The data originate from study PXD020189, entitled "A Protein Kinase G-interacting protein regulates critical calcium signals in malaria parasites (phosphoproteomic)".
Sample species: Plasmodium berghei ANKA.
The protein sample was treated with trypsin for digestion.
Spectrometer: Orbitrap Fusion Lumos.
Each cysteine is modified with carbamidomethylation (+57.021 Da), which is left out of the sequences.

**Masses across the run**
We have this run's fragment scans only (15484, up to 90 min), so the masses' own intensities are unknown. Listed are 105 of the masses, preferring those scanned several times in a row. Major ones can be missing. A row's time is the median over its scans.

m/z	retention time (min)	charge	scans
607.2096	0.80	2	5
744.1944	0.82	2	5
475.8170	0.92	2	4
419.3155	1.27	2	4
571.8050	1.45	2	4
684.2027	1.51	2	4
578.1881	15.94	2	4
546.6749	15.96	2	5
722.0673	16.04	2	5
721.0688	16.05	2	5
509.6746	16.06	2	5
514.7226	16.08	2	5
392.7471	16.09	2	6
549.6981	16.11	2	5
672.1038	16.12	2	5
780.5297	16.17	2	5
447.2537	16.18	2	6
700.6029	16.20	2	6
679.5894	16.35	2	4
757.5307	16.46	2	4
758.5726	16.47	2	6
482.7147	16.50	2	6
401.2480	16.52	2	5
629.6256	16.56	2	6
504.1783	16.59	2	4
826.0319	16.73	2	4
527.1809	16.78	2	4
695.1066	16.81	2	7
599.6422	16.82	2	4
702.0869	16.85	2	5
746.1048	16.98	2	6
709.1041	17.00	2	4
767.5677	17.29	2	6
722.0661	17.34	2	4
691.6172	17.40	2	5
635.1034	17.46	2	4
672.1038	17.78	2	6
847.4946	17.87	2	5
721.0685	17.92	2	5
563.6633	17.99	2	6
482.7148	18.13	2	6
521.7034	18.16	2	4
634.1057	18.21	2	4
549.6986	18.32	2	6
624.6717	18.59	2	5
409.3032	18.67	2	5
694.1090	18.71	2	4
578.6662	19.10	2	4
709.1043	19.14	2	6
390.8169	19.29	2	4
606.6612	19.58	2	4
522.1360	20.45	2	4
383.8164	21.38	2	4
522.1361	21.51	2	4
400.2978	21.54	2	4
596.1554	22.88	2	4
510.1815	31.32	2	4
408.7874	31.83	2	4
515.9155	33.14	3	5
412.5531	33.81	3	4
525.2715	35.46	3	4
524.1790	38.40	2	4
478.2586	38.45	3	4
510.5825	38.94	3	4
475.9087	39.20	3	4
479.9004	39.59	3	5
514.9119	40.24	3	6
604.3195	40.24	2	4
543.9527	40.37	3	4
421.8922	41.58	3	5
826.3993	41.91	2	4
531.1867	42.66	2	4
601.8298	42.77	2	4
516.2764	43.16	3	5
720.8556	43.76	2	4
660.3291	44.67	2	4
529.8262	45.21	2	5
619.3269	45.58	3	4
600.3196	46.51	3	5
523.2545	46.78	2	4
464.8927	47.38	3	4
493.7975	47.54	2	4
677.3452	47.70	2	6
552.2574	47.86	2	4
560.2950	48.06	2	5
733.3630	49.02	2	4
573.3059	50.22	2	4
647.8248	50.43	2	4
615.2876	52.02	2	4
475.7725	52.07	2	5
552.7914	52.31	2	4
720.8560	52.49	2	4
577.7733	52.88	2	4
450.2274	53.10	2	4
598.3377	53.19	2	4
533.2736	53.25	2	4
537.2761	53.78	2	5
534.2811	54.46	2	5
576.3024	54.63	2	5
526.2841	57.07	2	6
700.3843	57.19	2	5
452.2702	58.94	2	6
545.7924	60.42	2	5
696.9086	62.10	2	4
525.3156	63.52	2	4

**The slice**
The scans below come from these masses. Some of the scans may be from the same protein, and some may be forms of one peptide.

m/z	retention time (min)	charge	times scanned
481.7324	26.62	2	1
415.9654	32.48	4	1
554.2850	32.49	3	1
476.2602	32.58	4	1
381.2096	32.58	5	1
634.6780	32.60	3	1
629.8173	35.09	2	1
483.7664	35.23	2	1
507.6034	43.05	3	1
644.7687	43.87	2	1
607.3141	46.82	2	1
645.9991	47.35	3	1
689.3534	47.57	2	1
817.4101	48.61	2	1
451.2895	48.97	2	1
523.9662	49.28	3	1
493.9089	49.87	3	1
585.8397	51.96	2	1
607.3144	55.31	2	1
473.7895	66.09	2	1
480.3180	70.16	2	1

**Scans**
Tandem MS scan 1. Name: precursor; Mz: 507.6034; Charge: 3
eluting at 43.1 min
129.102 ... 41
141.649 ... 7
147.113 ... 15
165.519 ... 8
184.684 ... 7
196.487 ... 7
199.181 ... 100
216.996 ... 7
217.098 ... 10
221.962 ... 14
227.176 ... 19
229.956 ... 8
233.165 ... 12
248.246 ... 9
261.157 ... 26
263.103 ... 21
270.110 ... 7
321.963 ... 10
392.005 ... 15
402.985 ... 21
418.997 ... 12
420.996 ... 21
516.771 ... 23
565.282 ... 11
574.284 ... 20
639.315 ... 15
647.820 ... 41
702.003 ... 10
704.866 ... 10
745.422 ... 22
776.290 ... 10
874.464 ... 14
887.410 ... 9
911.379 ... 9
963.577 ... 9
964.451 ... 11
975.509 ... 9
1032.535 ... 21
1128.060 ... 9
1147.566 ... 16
Peak annotations: 147.113 = y1 +K, 261.157 = y2 +N, 745.422 = y6, 874.464 = y7 +E, 975.509 = y8 +T, 1032.535 = y9 +G, 516.771 = y9(2+), 647.820 = y11(2+) +FD, 227.176 = b2 +II, 1147.566 = b10, 574.284 = b10(2+), 129.102 = y1-18, 887.410 = b8-18, 565.282 = b10-18(2+), 199.181 = a2, 263.103 = internal-FD
Call: IIFDGTEENKINK
Assignment confidence: high
From: RNA polymerase II-associated protein 1, putative (PBANKA_0516700, A0A509AF18)

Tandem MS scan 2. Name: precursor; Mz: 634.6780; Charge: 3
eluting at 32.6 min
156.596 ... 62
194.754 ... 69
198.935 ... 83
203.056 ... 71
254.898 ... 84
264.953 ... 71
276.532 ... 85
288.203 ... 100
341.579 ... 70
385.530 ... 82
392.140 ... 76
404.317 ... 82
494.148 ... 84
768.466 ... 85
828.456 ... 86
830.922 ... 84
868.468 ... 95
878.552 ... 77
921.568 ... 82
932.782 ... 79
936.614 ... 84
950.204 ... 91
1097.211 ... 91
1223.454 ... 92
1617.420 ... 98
Peak annotations: 288.203 = y2 +IR, 868.468 = y7, 830.922 = y14(2+), 768.466 = b7
Call: IKNITPTHESIHQDIR
Assignment confidence: fairly high
From: P-type sodium-transporting ATPase4 (PBANKA_0610400, A0A509AJJ3)

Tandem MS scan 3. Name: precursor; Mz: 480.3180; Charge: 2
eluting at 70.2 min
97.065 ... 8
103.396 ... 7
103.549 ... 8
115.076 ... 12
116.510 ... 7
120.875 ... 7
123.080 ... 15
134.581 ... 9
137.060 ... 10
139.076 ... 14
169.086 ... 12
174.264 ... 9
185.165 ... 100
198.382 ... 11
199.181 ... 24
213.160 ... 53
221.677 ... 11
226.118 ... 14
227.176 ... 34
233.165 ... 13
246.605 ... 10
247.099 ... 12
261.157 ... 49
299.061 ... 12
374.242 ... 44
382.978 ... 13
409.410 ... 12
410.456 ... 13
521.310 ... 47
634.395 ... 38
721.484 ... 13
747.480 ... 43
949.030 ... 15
Peak annotations: 261.157 = y2 +NK, 374.242 = y3 +L, 521.310 = y4 +F, 634.395 = y5 +L, 747.480 = y6 +I, 213.160 = b2 +VL, 185.165 = a2, 199.181 = internal-LI-28, 227.176 = internal-LI
Call: VLILFLNK
Assignment confidence: high
From: RNA polymerase II-associated protein 1, putative (PBANKA_0516700, A0A509AF18)

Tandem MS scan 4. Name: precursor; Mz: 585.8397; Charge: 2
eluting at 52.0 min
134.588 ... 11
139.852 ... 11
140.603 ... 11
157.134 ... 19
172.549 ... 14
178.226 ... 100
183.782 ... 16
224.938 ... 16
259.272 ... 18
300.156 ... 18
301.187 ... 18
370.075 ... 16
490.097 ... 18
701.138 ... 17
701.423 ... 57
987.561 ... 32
Peak annotations: 301.187 = y3 +GPK, 701.423 = y7, 300.156 = b3 +LAD, 157.134 = a2
Call: LADAVSVTLGPK
Assignment confidence: fairly high
From: Heat shock protein 60, putative (PBANKA_1214000, A0A509AM17)

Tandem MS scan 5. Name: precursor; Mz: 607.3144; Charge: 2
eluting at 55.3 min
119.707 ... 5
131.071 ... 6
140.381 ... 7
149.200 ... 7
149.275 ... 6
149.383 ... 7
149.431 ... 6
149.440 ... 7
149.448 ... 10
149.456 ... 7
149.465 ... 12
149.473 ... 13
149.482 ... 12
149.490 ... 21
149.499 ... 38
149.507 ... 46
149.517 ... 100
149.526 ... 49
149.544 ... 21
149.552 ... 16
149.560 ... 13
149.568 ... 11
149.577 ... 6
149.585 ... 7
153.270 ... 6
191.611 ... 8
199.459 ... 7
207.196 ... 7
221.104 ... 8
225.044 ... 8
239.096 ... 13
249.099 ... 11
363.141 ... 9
Peak annotations: 249.099 = b2 +[Gln->pyro-Glu]-QH, 363.141 = b3 +N, 221.104 = a2
Call: [Gln->pyro-Glu]-QHNYIVDLTK
Assignment confidence: low
From: RNA polymerase II-associated protein 1, putative (PBANKA_0516700, A0A509AF18), if the peptide is right

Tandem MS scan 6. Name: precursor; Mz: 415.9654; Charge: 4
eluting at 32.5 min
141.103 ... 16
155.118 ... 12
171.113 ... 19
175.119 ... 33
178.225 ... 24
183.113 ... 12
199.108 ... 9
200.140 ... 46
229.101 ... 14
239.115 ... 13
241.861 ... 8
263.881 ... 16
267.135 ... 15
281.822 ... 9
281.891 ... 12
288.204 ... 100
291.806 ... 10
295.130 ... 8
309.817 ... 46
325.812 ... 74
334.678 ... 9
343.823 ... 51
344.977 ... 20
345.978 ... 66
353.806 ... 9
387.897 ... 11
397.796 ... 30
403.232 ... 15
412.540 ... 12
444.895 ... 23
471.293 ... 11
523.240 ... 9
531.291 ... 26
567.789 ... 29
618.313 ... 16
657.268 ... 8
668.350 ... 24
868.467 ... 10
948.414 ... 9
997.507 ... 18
Peak annotations: 175.119 = y1 +R, 288.204 = y2 +I, 403.232 = y3 +D, 531.291 = y4 +Q, 668.350 = y5 +H, 334.678 = y5(2+), 868.467 = y7 +SI, 997.507 = y8 +E, 567.789 = y9(2+) +H, 618.313 = y10(2+) +T, 412.540 = y10(3+), 444.895 = y11(3+) +P, 200.140 = a2, 171.113 = internal-TP-28, 199.108 = internal-TP, 239.115 = internal-TH
Call: NITPTHESIHQDIR
Assignment confidence: high
From: P-type sodium-transporting ATPase4 (PBANKA_0610400, A0A509AJJ3)

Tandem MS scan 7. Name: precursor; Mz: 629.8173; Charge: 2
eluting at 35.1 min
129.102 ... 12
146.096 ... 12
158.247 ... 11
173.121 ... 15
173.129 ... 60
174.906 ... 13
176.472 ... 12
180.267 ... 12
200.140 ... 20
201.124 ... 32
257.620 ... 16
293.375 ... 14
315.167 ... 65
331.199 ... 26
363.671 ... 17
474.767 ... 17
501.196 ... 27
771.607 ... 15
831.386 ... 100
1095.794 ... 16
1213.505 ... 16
Peak annotations: 331.199 = y3 +PSK, 831.386 = y8, 201.124 = b2 +TV, 315.167 = b3 +N, 129.102 = y1-18, 173.129 = a2, 501.196 = internal-PNSSD
Call: TVNIPNSSDPSK
Assignment confidence: fairly high
From: P-type sodium-transporting ATPase4 (PBANKA_0610400, A0A509AJJ3)

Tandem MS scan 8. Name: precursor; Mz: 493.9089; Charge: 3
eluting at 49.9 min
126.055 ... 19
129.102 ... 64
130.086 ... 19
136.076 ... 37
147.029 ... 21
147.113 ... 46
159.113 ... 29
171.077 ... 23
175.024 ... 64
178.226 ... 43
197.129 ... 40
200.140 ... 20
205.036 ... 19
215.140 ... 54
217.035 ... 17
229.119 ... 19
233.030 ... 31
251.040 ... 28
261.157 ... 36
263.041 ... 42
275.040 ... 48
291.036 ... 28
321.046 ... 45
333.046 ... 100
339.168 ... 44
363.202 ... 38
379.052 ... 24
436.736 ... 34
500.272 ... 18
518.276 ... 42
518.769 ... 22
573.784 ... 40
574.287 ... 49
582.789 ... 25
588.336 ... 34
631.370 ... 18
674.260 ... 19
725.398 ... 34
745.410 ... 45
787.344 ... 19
Peak annotations: 147.113 = y1 +K, 261.157 = y2 +N, 588.336 = y5 +DIV, 725.398 = y6 +H, 363.202 = y6(2+), 436.736 = y7(2+) +F, 582.789 = y9(2+) +EY, 129.102 = y1-18, 130.086 = y1-17, 573.784 = y9-18(2+), 136.076 = immonium Y, 574.287 = y9-18(2+) 13C
Call: ESVEYFHDIVNK
Assignment confidence: high
From: RNA polymerase II-associated protein 1, putative (PBANKA_0516700, A0A509AF18)

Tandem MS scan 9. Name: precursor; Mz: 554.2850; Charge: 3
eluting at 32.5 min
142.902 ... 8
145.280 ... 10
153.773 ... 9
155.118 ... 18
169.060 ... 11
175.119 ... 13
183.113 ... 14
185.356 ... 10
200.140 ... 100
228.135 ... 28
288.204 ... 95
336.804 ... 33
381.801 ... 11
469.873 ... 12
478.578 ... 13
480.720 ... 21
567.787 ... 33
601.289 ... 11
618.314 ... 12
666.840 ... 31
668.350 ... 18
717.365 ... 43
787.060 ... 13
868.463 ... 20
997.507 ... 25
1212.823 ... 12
The same neutral mass as scan 6, in a different charge state and at about the same time. Recurring here: scan 6's y1, y2, y5, y7, y8, y9(2+) and y10(2+).
Peak annotations: 175.119 = y1 +R, 288.204 = y2 +I, 668.350 = y5 +HQD, 868.463 = y7 +SI, 997.507 = y8 +E, 567.787 = y9(2+) +H, 618.314 = y10(2+) +T, 666.840 = y11(2+) +P, 717.365 = y12(2+) +T, 478.578 = y12(3+), 228.135 = b2 +NI, 200.140 = a2
Call: NITPTHESIHQDIR
Assignment confidence: high
From: P-type sodium-transporting ATPase4 (PBANKA_0610400, A0A509AJJ3)

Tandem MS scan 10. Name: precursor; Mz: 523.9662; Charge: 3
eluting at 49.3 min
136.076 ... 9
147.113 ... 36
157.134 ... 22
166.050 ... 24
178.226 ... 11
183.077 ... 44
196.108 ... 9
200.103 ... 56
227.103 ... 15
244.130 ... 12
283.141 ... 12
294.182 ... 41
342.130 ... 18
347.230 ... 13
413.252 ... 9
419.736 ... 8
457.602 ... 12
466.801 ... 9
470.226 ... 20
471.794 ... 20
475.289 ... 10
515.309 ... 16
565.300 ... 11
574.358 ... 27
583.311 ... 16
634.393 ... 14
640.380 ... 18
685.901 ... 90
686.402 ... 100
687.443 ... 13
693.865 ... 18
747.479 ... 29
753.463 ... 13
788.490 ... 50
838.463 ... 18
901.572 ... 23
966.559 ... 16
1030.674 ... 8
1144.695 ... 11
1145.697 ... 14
Peak annotations: 147.113 = y1 +K, 347.230 = y3 +SL, 475.289 = y4 +Q, 574.358 = y5 +V, 687.443 = y6 +I, 788.490 = y7 +T, 901.572 = y8 +I, 1144.695 = y10 +DK, 685.901 = y12(2+) +PE, 457.602 = y12(3+), 200.103 = b2 +AQ, 183.077 = b2-17, 227.103 = internal-PE, 244.130 = internal-DK, 342.130 = internal-PED, 470.226 = internal-PEDK, 583.311 = internal-PEDKI, 686.402 = y12(2+) 13C, 1145.697 = y10 13C
Call: AQPEDKITIVQSLK
Assignment confidence: high
From: P-type sodium-transporting ATPase4 (PBANKA_0610400, A0A509AJJ3)

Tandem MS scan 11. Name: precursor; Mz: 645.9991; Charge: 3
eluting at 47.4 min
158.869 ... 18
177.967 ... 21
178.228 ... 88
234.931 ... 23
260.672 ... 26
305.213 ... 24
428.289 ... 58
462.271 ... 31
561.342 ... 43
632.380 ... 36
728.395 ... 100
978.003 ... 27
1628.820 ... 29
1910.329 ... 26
Peak annotations: 428.289 = y4, 728.395 = y7 +NDA, 462.271 = b4, 561.342 = b5 +V, 632.380 = b6 +A
Call: KGYLVAM[Oxidation]TGDGVNDAPALK
Assignment confidence: fairly high
From: P-type sodium-transporting ATPase4 (PBANKA_0610400, A0A509AJJ3)

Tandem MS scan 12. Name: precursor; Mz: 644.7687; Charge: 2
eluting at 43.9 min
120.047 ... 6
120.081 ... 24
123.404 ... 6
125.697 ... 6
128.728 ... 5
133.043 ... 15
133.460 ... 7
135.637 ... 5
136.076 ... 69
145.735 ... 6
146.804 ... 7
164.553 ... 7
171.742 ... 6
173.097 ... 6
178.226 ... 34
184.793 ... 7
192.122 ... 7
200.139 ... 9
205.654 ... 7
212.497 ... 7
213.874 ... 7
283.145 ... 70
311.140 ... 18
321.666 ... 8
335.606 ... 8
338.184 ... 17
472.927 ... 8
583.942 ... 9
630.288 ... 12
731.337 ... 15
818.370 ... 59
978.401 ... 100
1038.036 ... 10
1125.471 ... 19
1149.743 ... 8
Peak annotations: 338.184 = y2 +YR, 630.288 = y4 +YE, 731.337 = y5 +T, 818.370 = y6 +S, 978.401 = y7 +C, 1125.471 = y8 +F, 311.140 = b2 +YF, 283.145 = a2, 120.081 = immonium F, 133.043 = immonium C(cam), 136.076 = immonium Y
Call: YFCSTYEYR
Assignment confidence: high
From: P-type sodium-transporting ATPase4 (PBANKA_0610400, A0A509AJJ3)

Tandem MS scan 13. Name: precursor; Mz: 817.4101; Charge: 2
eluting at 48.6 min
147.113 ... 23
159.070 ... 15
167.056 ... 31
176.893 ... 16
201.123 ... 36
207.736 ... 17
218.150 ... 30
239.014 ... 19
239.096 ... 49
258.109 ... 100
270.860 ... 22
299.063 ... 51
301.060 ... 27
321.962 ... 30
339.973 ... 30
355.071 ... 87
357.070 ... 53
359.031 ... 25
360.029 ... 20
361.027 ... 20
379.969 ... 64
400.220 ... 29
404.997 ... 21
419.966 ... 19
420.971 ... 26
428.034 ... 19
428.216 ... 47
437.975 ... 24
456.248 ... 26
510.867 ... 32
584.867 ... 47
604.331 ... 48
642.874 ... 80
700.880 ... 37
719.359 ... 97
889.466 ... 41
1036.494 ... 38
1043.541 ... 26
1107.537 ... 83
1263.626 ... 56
Peak annotations: 147.113 = y1 +K, 218.150 = y2 +A, 604.331 = y6, 719.359 = y7 +N[Deamidated], 889.466 = y9 +GI, 1036.494 = y10 +M[Oxidation], 1107.537 = y11 +A, 1263.626 = y13 +GV, 258.109 = b3 +AAD, 428.216 = b5 +IG, 201.123 = y2-17, 1043.541 = y11-64, 400.220 = a5
Call: AADIGVAM[Oxidation]GIN[Deamidated]GTEVAK
Assignment confidence: high
From: P-type sodium-transporting ATPase4 (PBANKA_0610400, A0A509AJJ3)

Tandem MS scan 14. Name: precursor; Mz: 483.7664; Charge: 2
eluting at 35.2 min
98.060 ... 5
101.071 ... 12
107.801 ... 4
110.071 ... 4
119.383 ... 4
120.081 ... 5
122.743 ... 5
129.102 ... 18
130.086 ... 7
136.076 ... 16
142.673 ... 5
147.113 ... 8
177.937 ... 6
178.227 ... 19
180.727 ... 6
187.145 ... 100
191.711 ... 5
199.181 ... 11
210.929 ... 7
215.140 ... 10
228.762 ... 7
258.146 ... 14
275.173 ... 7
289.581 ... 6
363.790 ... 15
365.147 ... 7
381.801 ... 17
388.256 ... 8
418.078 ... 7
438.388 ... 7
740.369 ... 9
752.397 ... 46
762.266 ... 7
Peak annotations: 147.113 = y1 +K, 275.173 = y2 +Q, 388.256 = y3 +I, 752.397 = y6 +YSN, 215.140 = b2 +TI, 129.102 = y1-18, 130.086 = y1-17, 258.146 = y2-17, 187.145 = a2, 365.147 = internal-YSN, 101.071 = immonium Q, 136.076 = immonium Y
Call: TIYSNIQK
Assignment confidence: high
From: P-type sodium-transporting ATPase4 (PBANKA_0610400, A0A509AJJ3)

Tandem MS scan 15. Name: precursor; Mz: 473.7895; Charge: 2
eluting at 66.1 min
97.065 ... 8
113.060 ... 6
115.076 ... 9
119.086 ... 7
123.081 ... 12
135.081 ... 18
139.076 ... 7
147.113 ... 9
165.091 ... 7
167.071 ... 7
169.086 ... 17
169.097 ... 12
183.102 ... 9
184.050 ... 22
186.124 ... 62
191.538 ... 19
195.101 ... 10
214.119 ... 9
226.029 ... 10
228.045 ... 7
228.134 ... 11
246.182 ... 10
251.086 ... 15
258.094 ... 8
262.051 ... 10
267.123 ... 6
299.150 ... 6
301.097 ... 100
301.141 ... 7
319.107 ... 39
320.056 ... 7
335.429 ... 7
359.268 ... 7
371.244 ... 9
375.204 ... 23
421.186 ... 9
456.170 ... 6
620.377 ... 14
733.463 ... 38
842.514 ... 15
Peak annotations: 147.113 = y1 +K, 246.182 = y2 +V, 359.268 = y3 +L, 620.377 = y5 +NF, 733.463 = y6 +L, 214.119 = b2 +NV, 186.124 = a2, 375.204 = internal-LNF
Call: NVLNFLVK
Assignment confidence: high
From: RNA polymerase II-associated protein 1, putative (PBANKA_0516700, A0A509AF18)

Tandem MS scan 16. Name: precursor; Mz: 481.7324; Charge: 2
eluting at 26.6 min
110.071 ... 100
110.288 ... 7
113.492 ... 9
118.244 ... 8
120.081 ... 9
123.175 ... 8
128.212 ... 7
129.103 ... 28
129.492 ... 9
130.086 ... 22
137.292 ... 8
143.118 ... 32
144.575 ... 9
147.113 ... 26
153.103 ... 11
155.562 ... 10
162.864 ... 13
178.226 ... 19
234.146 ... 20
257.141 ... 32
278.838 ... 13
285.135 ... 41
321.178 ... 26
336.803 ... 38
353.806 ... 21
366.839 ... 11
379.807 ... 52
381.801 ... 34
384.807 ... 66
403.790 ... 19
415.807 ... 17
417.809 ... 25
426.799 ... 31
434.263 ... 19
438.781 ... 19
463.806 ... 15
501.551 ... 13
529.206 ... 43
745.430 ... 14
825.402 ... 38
Peak annotations: 147.113 = y1 +K, 234.146 = y2 +S, 321.178 = y3 +S, 434.263 = y4 +I, 825.402 = y7 +FED, 285.135 = b2 +HF, 529.206 = b4 +ED, 129.103 = y1-18, 130.086 = y1-17, 257.141 = a2, 110.071 = immonium H, 120.081 = immonium F
Call: HFEDISSK
Assignment confidence: high
From: P-type sodium-transporting ATPase4 (PBANKA_0610400, A0A509AJJ3)

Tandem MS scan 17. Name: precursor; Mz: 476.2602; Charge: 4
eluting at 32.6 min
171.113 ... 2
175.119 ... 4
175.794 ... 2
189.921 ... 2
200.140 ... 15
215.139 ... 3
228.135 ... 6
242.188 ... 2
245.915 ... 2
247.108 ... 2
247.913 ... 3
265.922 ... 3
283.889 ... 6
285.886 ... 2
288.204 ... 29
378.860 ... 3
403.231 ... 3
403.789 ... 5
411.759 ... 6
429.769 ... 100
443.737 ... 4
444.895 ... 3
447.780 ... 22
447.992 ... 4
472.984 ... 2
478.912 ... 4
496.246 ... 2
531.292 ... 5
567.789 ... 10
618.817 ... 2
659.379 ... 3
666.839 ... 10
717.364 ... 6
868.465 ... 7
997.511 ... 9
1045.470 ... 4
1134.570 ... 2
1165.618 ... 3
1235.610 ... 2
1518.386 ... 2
Against scan 9, this peptide measures about 241.18 Da heavier. Shared peaks include that scan's y1, y2, y7, y8, y9(2+), y11(2+) and y12(2+).
Peak annotations: 175.119 = y1 +R, 288.204 = y2 +I, 403.231 = y3 +D, 531.292 = y4 +Q, 868.465 = y7 +SIH, 997.511 = y8 +E, 1134.570 = y9 +H, 567.789 = y9(2+), 378.860 = y9(3+), 1235.610 = y10 +T, 666.839 = y11(2+) +P, 444.895 = y11(3+), 717.364 = y12(2+) +T, 447.992 = y15(4+) +KNI, 242.188 = b2 +IK
Call: IKNITPTHESIHQDIR
Assignment confidence: high
From: P-type sodium-transporting ATPase4 (PBANKA_0610400, A0A509AJJ3)

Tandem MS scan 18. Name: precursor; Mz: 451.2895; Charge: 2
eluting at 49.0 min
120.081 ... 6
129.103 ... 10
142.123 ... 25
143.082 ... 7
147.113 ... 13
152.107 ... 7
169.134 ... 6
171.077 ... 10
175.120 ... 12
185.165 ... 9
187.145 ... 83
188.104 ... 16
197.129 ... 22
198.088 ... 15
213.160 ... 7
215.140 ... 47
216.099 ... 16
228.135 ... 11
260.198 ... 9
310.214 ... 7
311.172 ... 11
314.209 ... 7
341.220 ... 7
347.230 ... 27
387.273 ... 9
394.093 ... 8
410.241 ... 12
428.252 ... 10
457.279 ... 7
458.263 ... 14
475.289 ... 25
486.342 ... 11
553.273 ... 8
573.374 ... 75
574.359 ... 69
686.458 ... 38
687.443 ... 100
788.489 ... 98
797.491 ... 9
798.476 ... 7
Relative to scan 10, the neutral mass is about 668.31 Da lighter. Shared peaks include scan 10's y1, y3, y4, y5, y6 and y7.
Peak annotations: 147.113 = y1 +K, 260.198 = y2 +L, 347.230 = y3 +S, 475.289 = y4 +Q, 574.359 = y5 +V, 687.443 = y6 +I, 788.489 = y7 +T, 215.140 = b2 +IT, 129.103 = y1-18, 457.279 = y4-18, 458.263 = y4-17, 197.129 = b2-18, 310.214 = b3-18, 187.145 = a2, 185.165 = internal-IV-28, 213.160 = internal-IV, 228.135 = internal-VQ, 314.209 = internal-TIV, 341.220 = internal-IVQ, 428.252 = internal-IVQS
Call: ITIVQSLK
Assignment confidence: high
From: P-type sodium-transporting ATPase4 (PBANKA_0610400, A0A509AJJ3)
Apparently also in the isolation window: NTISVLVR/2 at m/z 451.28, with 175.120 = y1, 216.099 = b2, 387.273 = y3, 486.342 = y4, 573.374 = y5, 686.458 = y6

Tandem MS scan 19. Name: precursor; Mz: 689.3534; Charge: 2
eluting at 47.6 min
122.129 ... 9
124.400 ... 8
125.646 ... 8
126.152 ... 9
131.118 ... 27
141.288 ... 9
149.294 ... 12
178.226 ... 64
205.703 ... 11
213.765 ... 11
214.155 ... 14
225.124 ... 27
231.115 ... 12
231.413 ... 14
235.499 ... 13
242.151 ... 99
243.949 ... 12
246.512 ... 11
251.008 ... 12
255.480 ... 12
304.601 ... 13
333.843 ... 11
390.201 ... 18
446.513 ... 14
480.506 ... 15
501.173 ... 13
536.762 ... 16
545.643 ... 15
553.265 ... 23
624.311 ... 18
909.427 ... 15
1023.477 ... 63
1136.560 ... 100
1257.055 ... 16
Peak annotations: 390.201 = y3 +NEK, 553.265 = y4 +Y, 909.427 = y7 +ENL, 1023.477 = y8 +N, 1136.560 = y9 +I, 242.151 = b2 +IQ, 225.124 = b2-17, 214.155 = a2
Call: IQINENLYNEK
Assignment confidence: high
From: RNA polymerase II-associated protein 1, putative (PBANKA_0516700, A0A509AF18)

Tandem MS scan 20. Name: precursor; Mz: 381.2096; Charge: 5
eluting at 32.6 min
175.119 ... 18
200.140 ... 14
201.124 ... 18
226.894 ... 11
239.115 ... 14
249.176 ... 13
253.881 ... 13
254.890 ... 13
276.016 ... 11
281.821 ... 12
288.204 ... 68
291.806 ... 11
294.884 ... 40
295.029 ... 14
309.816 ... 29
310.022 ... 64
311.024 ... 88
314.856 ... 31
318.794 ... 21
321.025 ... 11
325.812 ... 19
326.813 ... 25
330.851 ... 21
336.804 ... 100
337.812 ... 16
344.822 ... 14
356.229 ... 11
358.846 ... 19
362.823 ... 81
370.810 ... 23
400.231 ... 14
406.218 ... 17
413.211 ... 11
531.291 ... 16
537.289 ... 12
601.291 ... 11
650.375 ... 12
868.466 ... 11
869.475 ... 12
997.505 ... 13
Same neutral mass as scan 17, in a different charge state and at about the same time. Shared peaks include scan 17's y1, y2, y4, y7 and y8.
Peak annotations: 175.119 = y1 +R, 288.204 = y2 +I, 531.291 = y4 +QD, 868.466 = y7 +SIH, 997.505 = y8 +E, 356.229 = b3 +IKN, 869.475 = y7 13C
Call: IKNITPTHESIHQDIR
Assignment confidence: fairly high
From: P-type sodium-transporting ATPase4 (PBANKA_0610400, A0A509AJJ3)

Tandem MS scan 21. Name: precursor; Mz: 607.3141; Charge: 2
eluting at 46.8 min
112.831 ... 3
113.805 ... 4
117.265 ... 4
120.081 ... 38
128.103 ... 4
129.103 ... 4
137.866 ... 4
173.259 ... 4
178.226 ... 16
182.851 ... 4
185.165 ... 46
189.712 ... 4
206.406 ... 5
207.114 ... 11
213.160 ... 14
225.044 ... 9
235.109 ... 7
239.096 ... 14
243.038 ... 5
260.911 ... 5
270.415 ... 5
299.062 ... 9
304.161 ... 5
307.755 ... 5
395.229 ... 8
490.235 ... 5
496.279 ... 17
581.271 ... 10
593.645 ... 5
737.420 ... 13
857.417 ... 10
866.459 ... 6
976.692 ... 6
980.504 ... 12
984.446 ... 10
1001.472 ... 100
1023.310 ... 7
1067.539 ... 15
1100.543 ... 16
Peak annotations: 304.161 = y2 +ER, 581.271 = y4 +YN, 857.417 = y6 +YL, 1001.472 = y8 +GS, 1100.543 = y9 +V, 213.160 = b2 +IV, 984.446 = y8-17, 185.165 = a2
Call: IVGSYLYNER
Assignment confidence: high
From: RNA polymerase II-associated protein 1, putative (PBANKA_0516700, A0A509AF18)
Apparently also in the isolation window: FSNEQITTFK/2 at m/z 607.81, with 235.109 = b2, 395.229 = y3, 496.279 = y4, 737.420 = y6, 866.459 = y7, 980.504 = y8, 1067.539 = y9

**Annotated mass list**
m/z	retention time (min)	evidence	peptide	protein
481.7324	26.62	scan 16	HFEDISSK	P-type sodium-transporting ATPase4 (A0A509AJJ3)
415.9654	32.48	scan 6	NITPTHESIHQDIR	P-type sodium-transporting ATPase4 (A0A509AJJ3)
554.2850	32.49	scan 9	NITPTHESIHQDIR	P-type sodium-transporting ATPase4 (A0A509AJJ3)
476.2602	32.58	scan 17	IKNITPTHESIHQDIR	P-type sodium-transporting ATPase4 (A0A509AJJ3)
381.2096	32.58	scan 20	IKNITPTHESIHQDIR	P-type sodium-transporting ATPase4 (A0A509AJJ3)
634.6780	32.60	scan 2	IKNITPTHESIHQDIR	P-type sodium-transporting ATPase4 (A0A509AJJ3)
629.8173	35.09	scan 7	TVNIPNSSDPSK	P-type sodium-transporting ATPase4 (A0A509AJJ3)
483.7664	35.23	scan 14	TIYSNIQK	P-type sodium-transporting ATPase4 (A0A509AJJ3)
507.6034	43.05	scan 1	IIFDGTEENKINK	RNA polymerase II-associated protein 1, putative (A0A509AF18)
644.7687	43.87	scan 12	YFCSTYEYR	P-type sodium-transporting ATPase4 (A0A509AJJ3)
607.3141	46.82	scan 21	IVGSYLYNER	RNA polymerase II-associated protein 1, putative (A0A509AF18)
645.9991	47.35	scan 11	KGYLVAM[Oxidation]TGDGVNDAPALK	P-type sodium-transporting ATPase4 (A0A509AJJ3)
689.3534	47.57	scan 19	IQINENLYNEK	RNA polymerase II-associated protein 1, putative (A0A509AF18)
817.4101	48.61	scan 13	AADIGVAM[Oxidation]GIN[Deamidated]GTEVAK	P-type sodium-transporting ATPase4 (A0A509AJJ3)
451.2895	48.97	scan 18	ITIVQSLK	P-type sodium-transporting ATPase4 (A0A509AJJ3)
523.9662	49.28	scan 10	AQPEDKITIVQSLK	P-type sodium-transporting ATPase4 (A0A509AJJ3)
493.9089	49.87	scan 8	ESVEYFHDIVNK	RNA polymerase II-associated protein 1, putative (A0A509AF18)
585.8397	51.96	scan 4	LADAVSVTLGPK	Heat shock protein 60, putative (A0A509AM17)
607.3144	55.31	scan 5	[Gln->pyro-Glu]-QHNYIVDLTK (uncertain)	RNA polymerase II-associated protein 1, putative (A0A509AF18), if the peptide is right
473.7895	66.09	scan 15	NVLNFLVK	RNA polymerase II-associated protein 1, putative (A0A509AF18)
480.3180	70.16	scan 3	VLILFLNK	RNA polymerase II-associated protein 1, putative (A0A509AF18)

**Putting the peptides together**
- Scans 1, 3, 8, 15, 19 and 21: 6 peptides of RNA polymerase II-associated protein 1, putative (PBANKA_0516700, A0A509AF18). These scans cover residues 238-248, 388-400, 625-634, 748-759 and 1244-1259 of its 1538 residues. Scan 5 may belong here too.
- Scans 2, 6, 7, 9, 10, 11, 12, 13, 14, 16, 17, 18 and 20: 10 peptides of P-type sodium-transporting ATPase4 (PBANKA_0610400, A0A509AJJ3). These scans cover residues 1069-1082, 1084-1119, 1143-1150, 1266-1277, 1283-1291, 1324-1339 and 1380-1387 of its 1492 residues.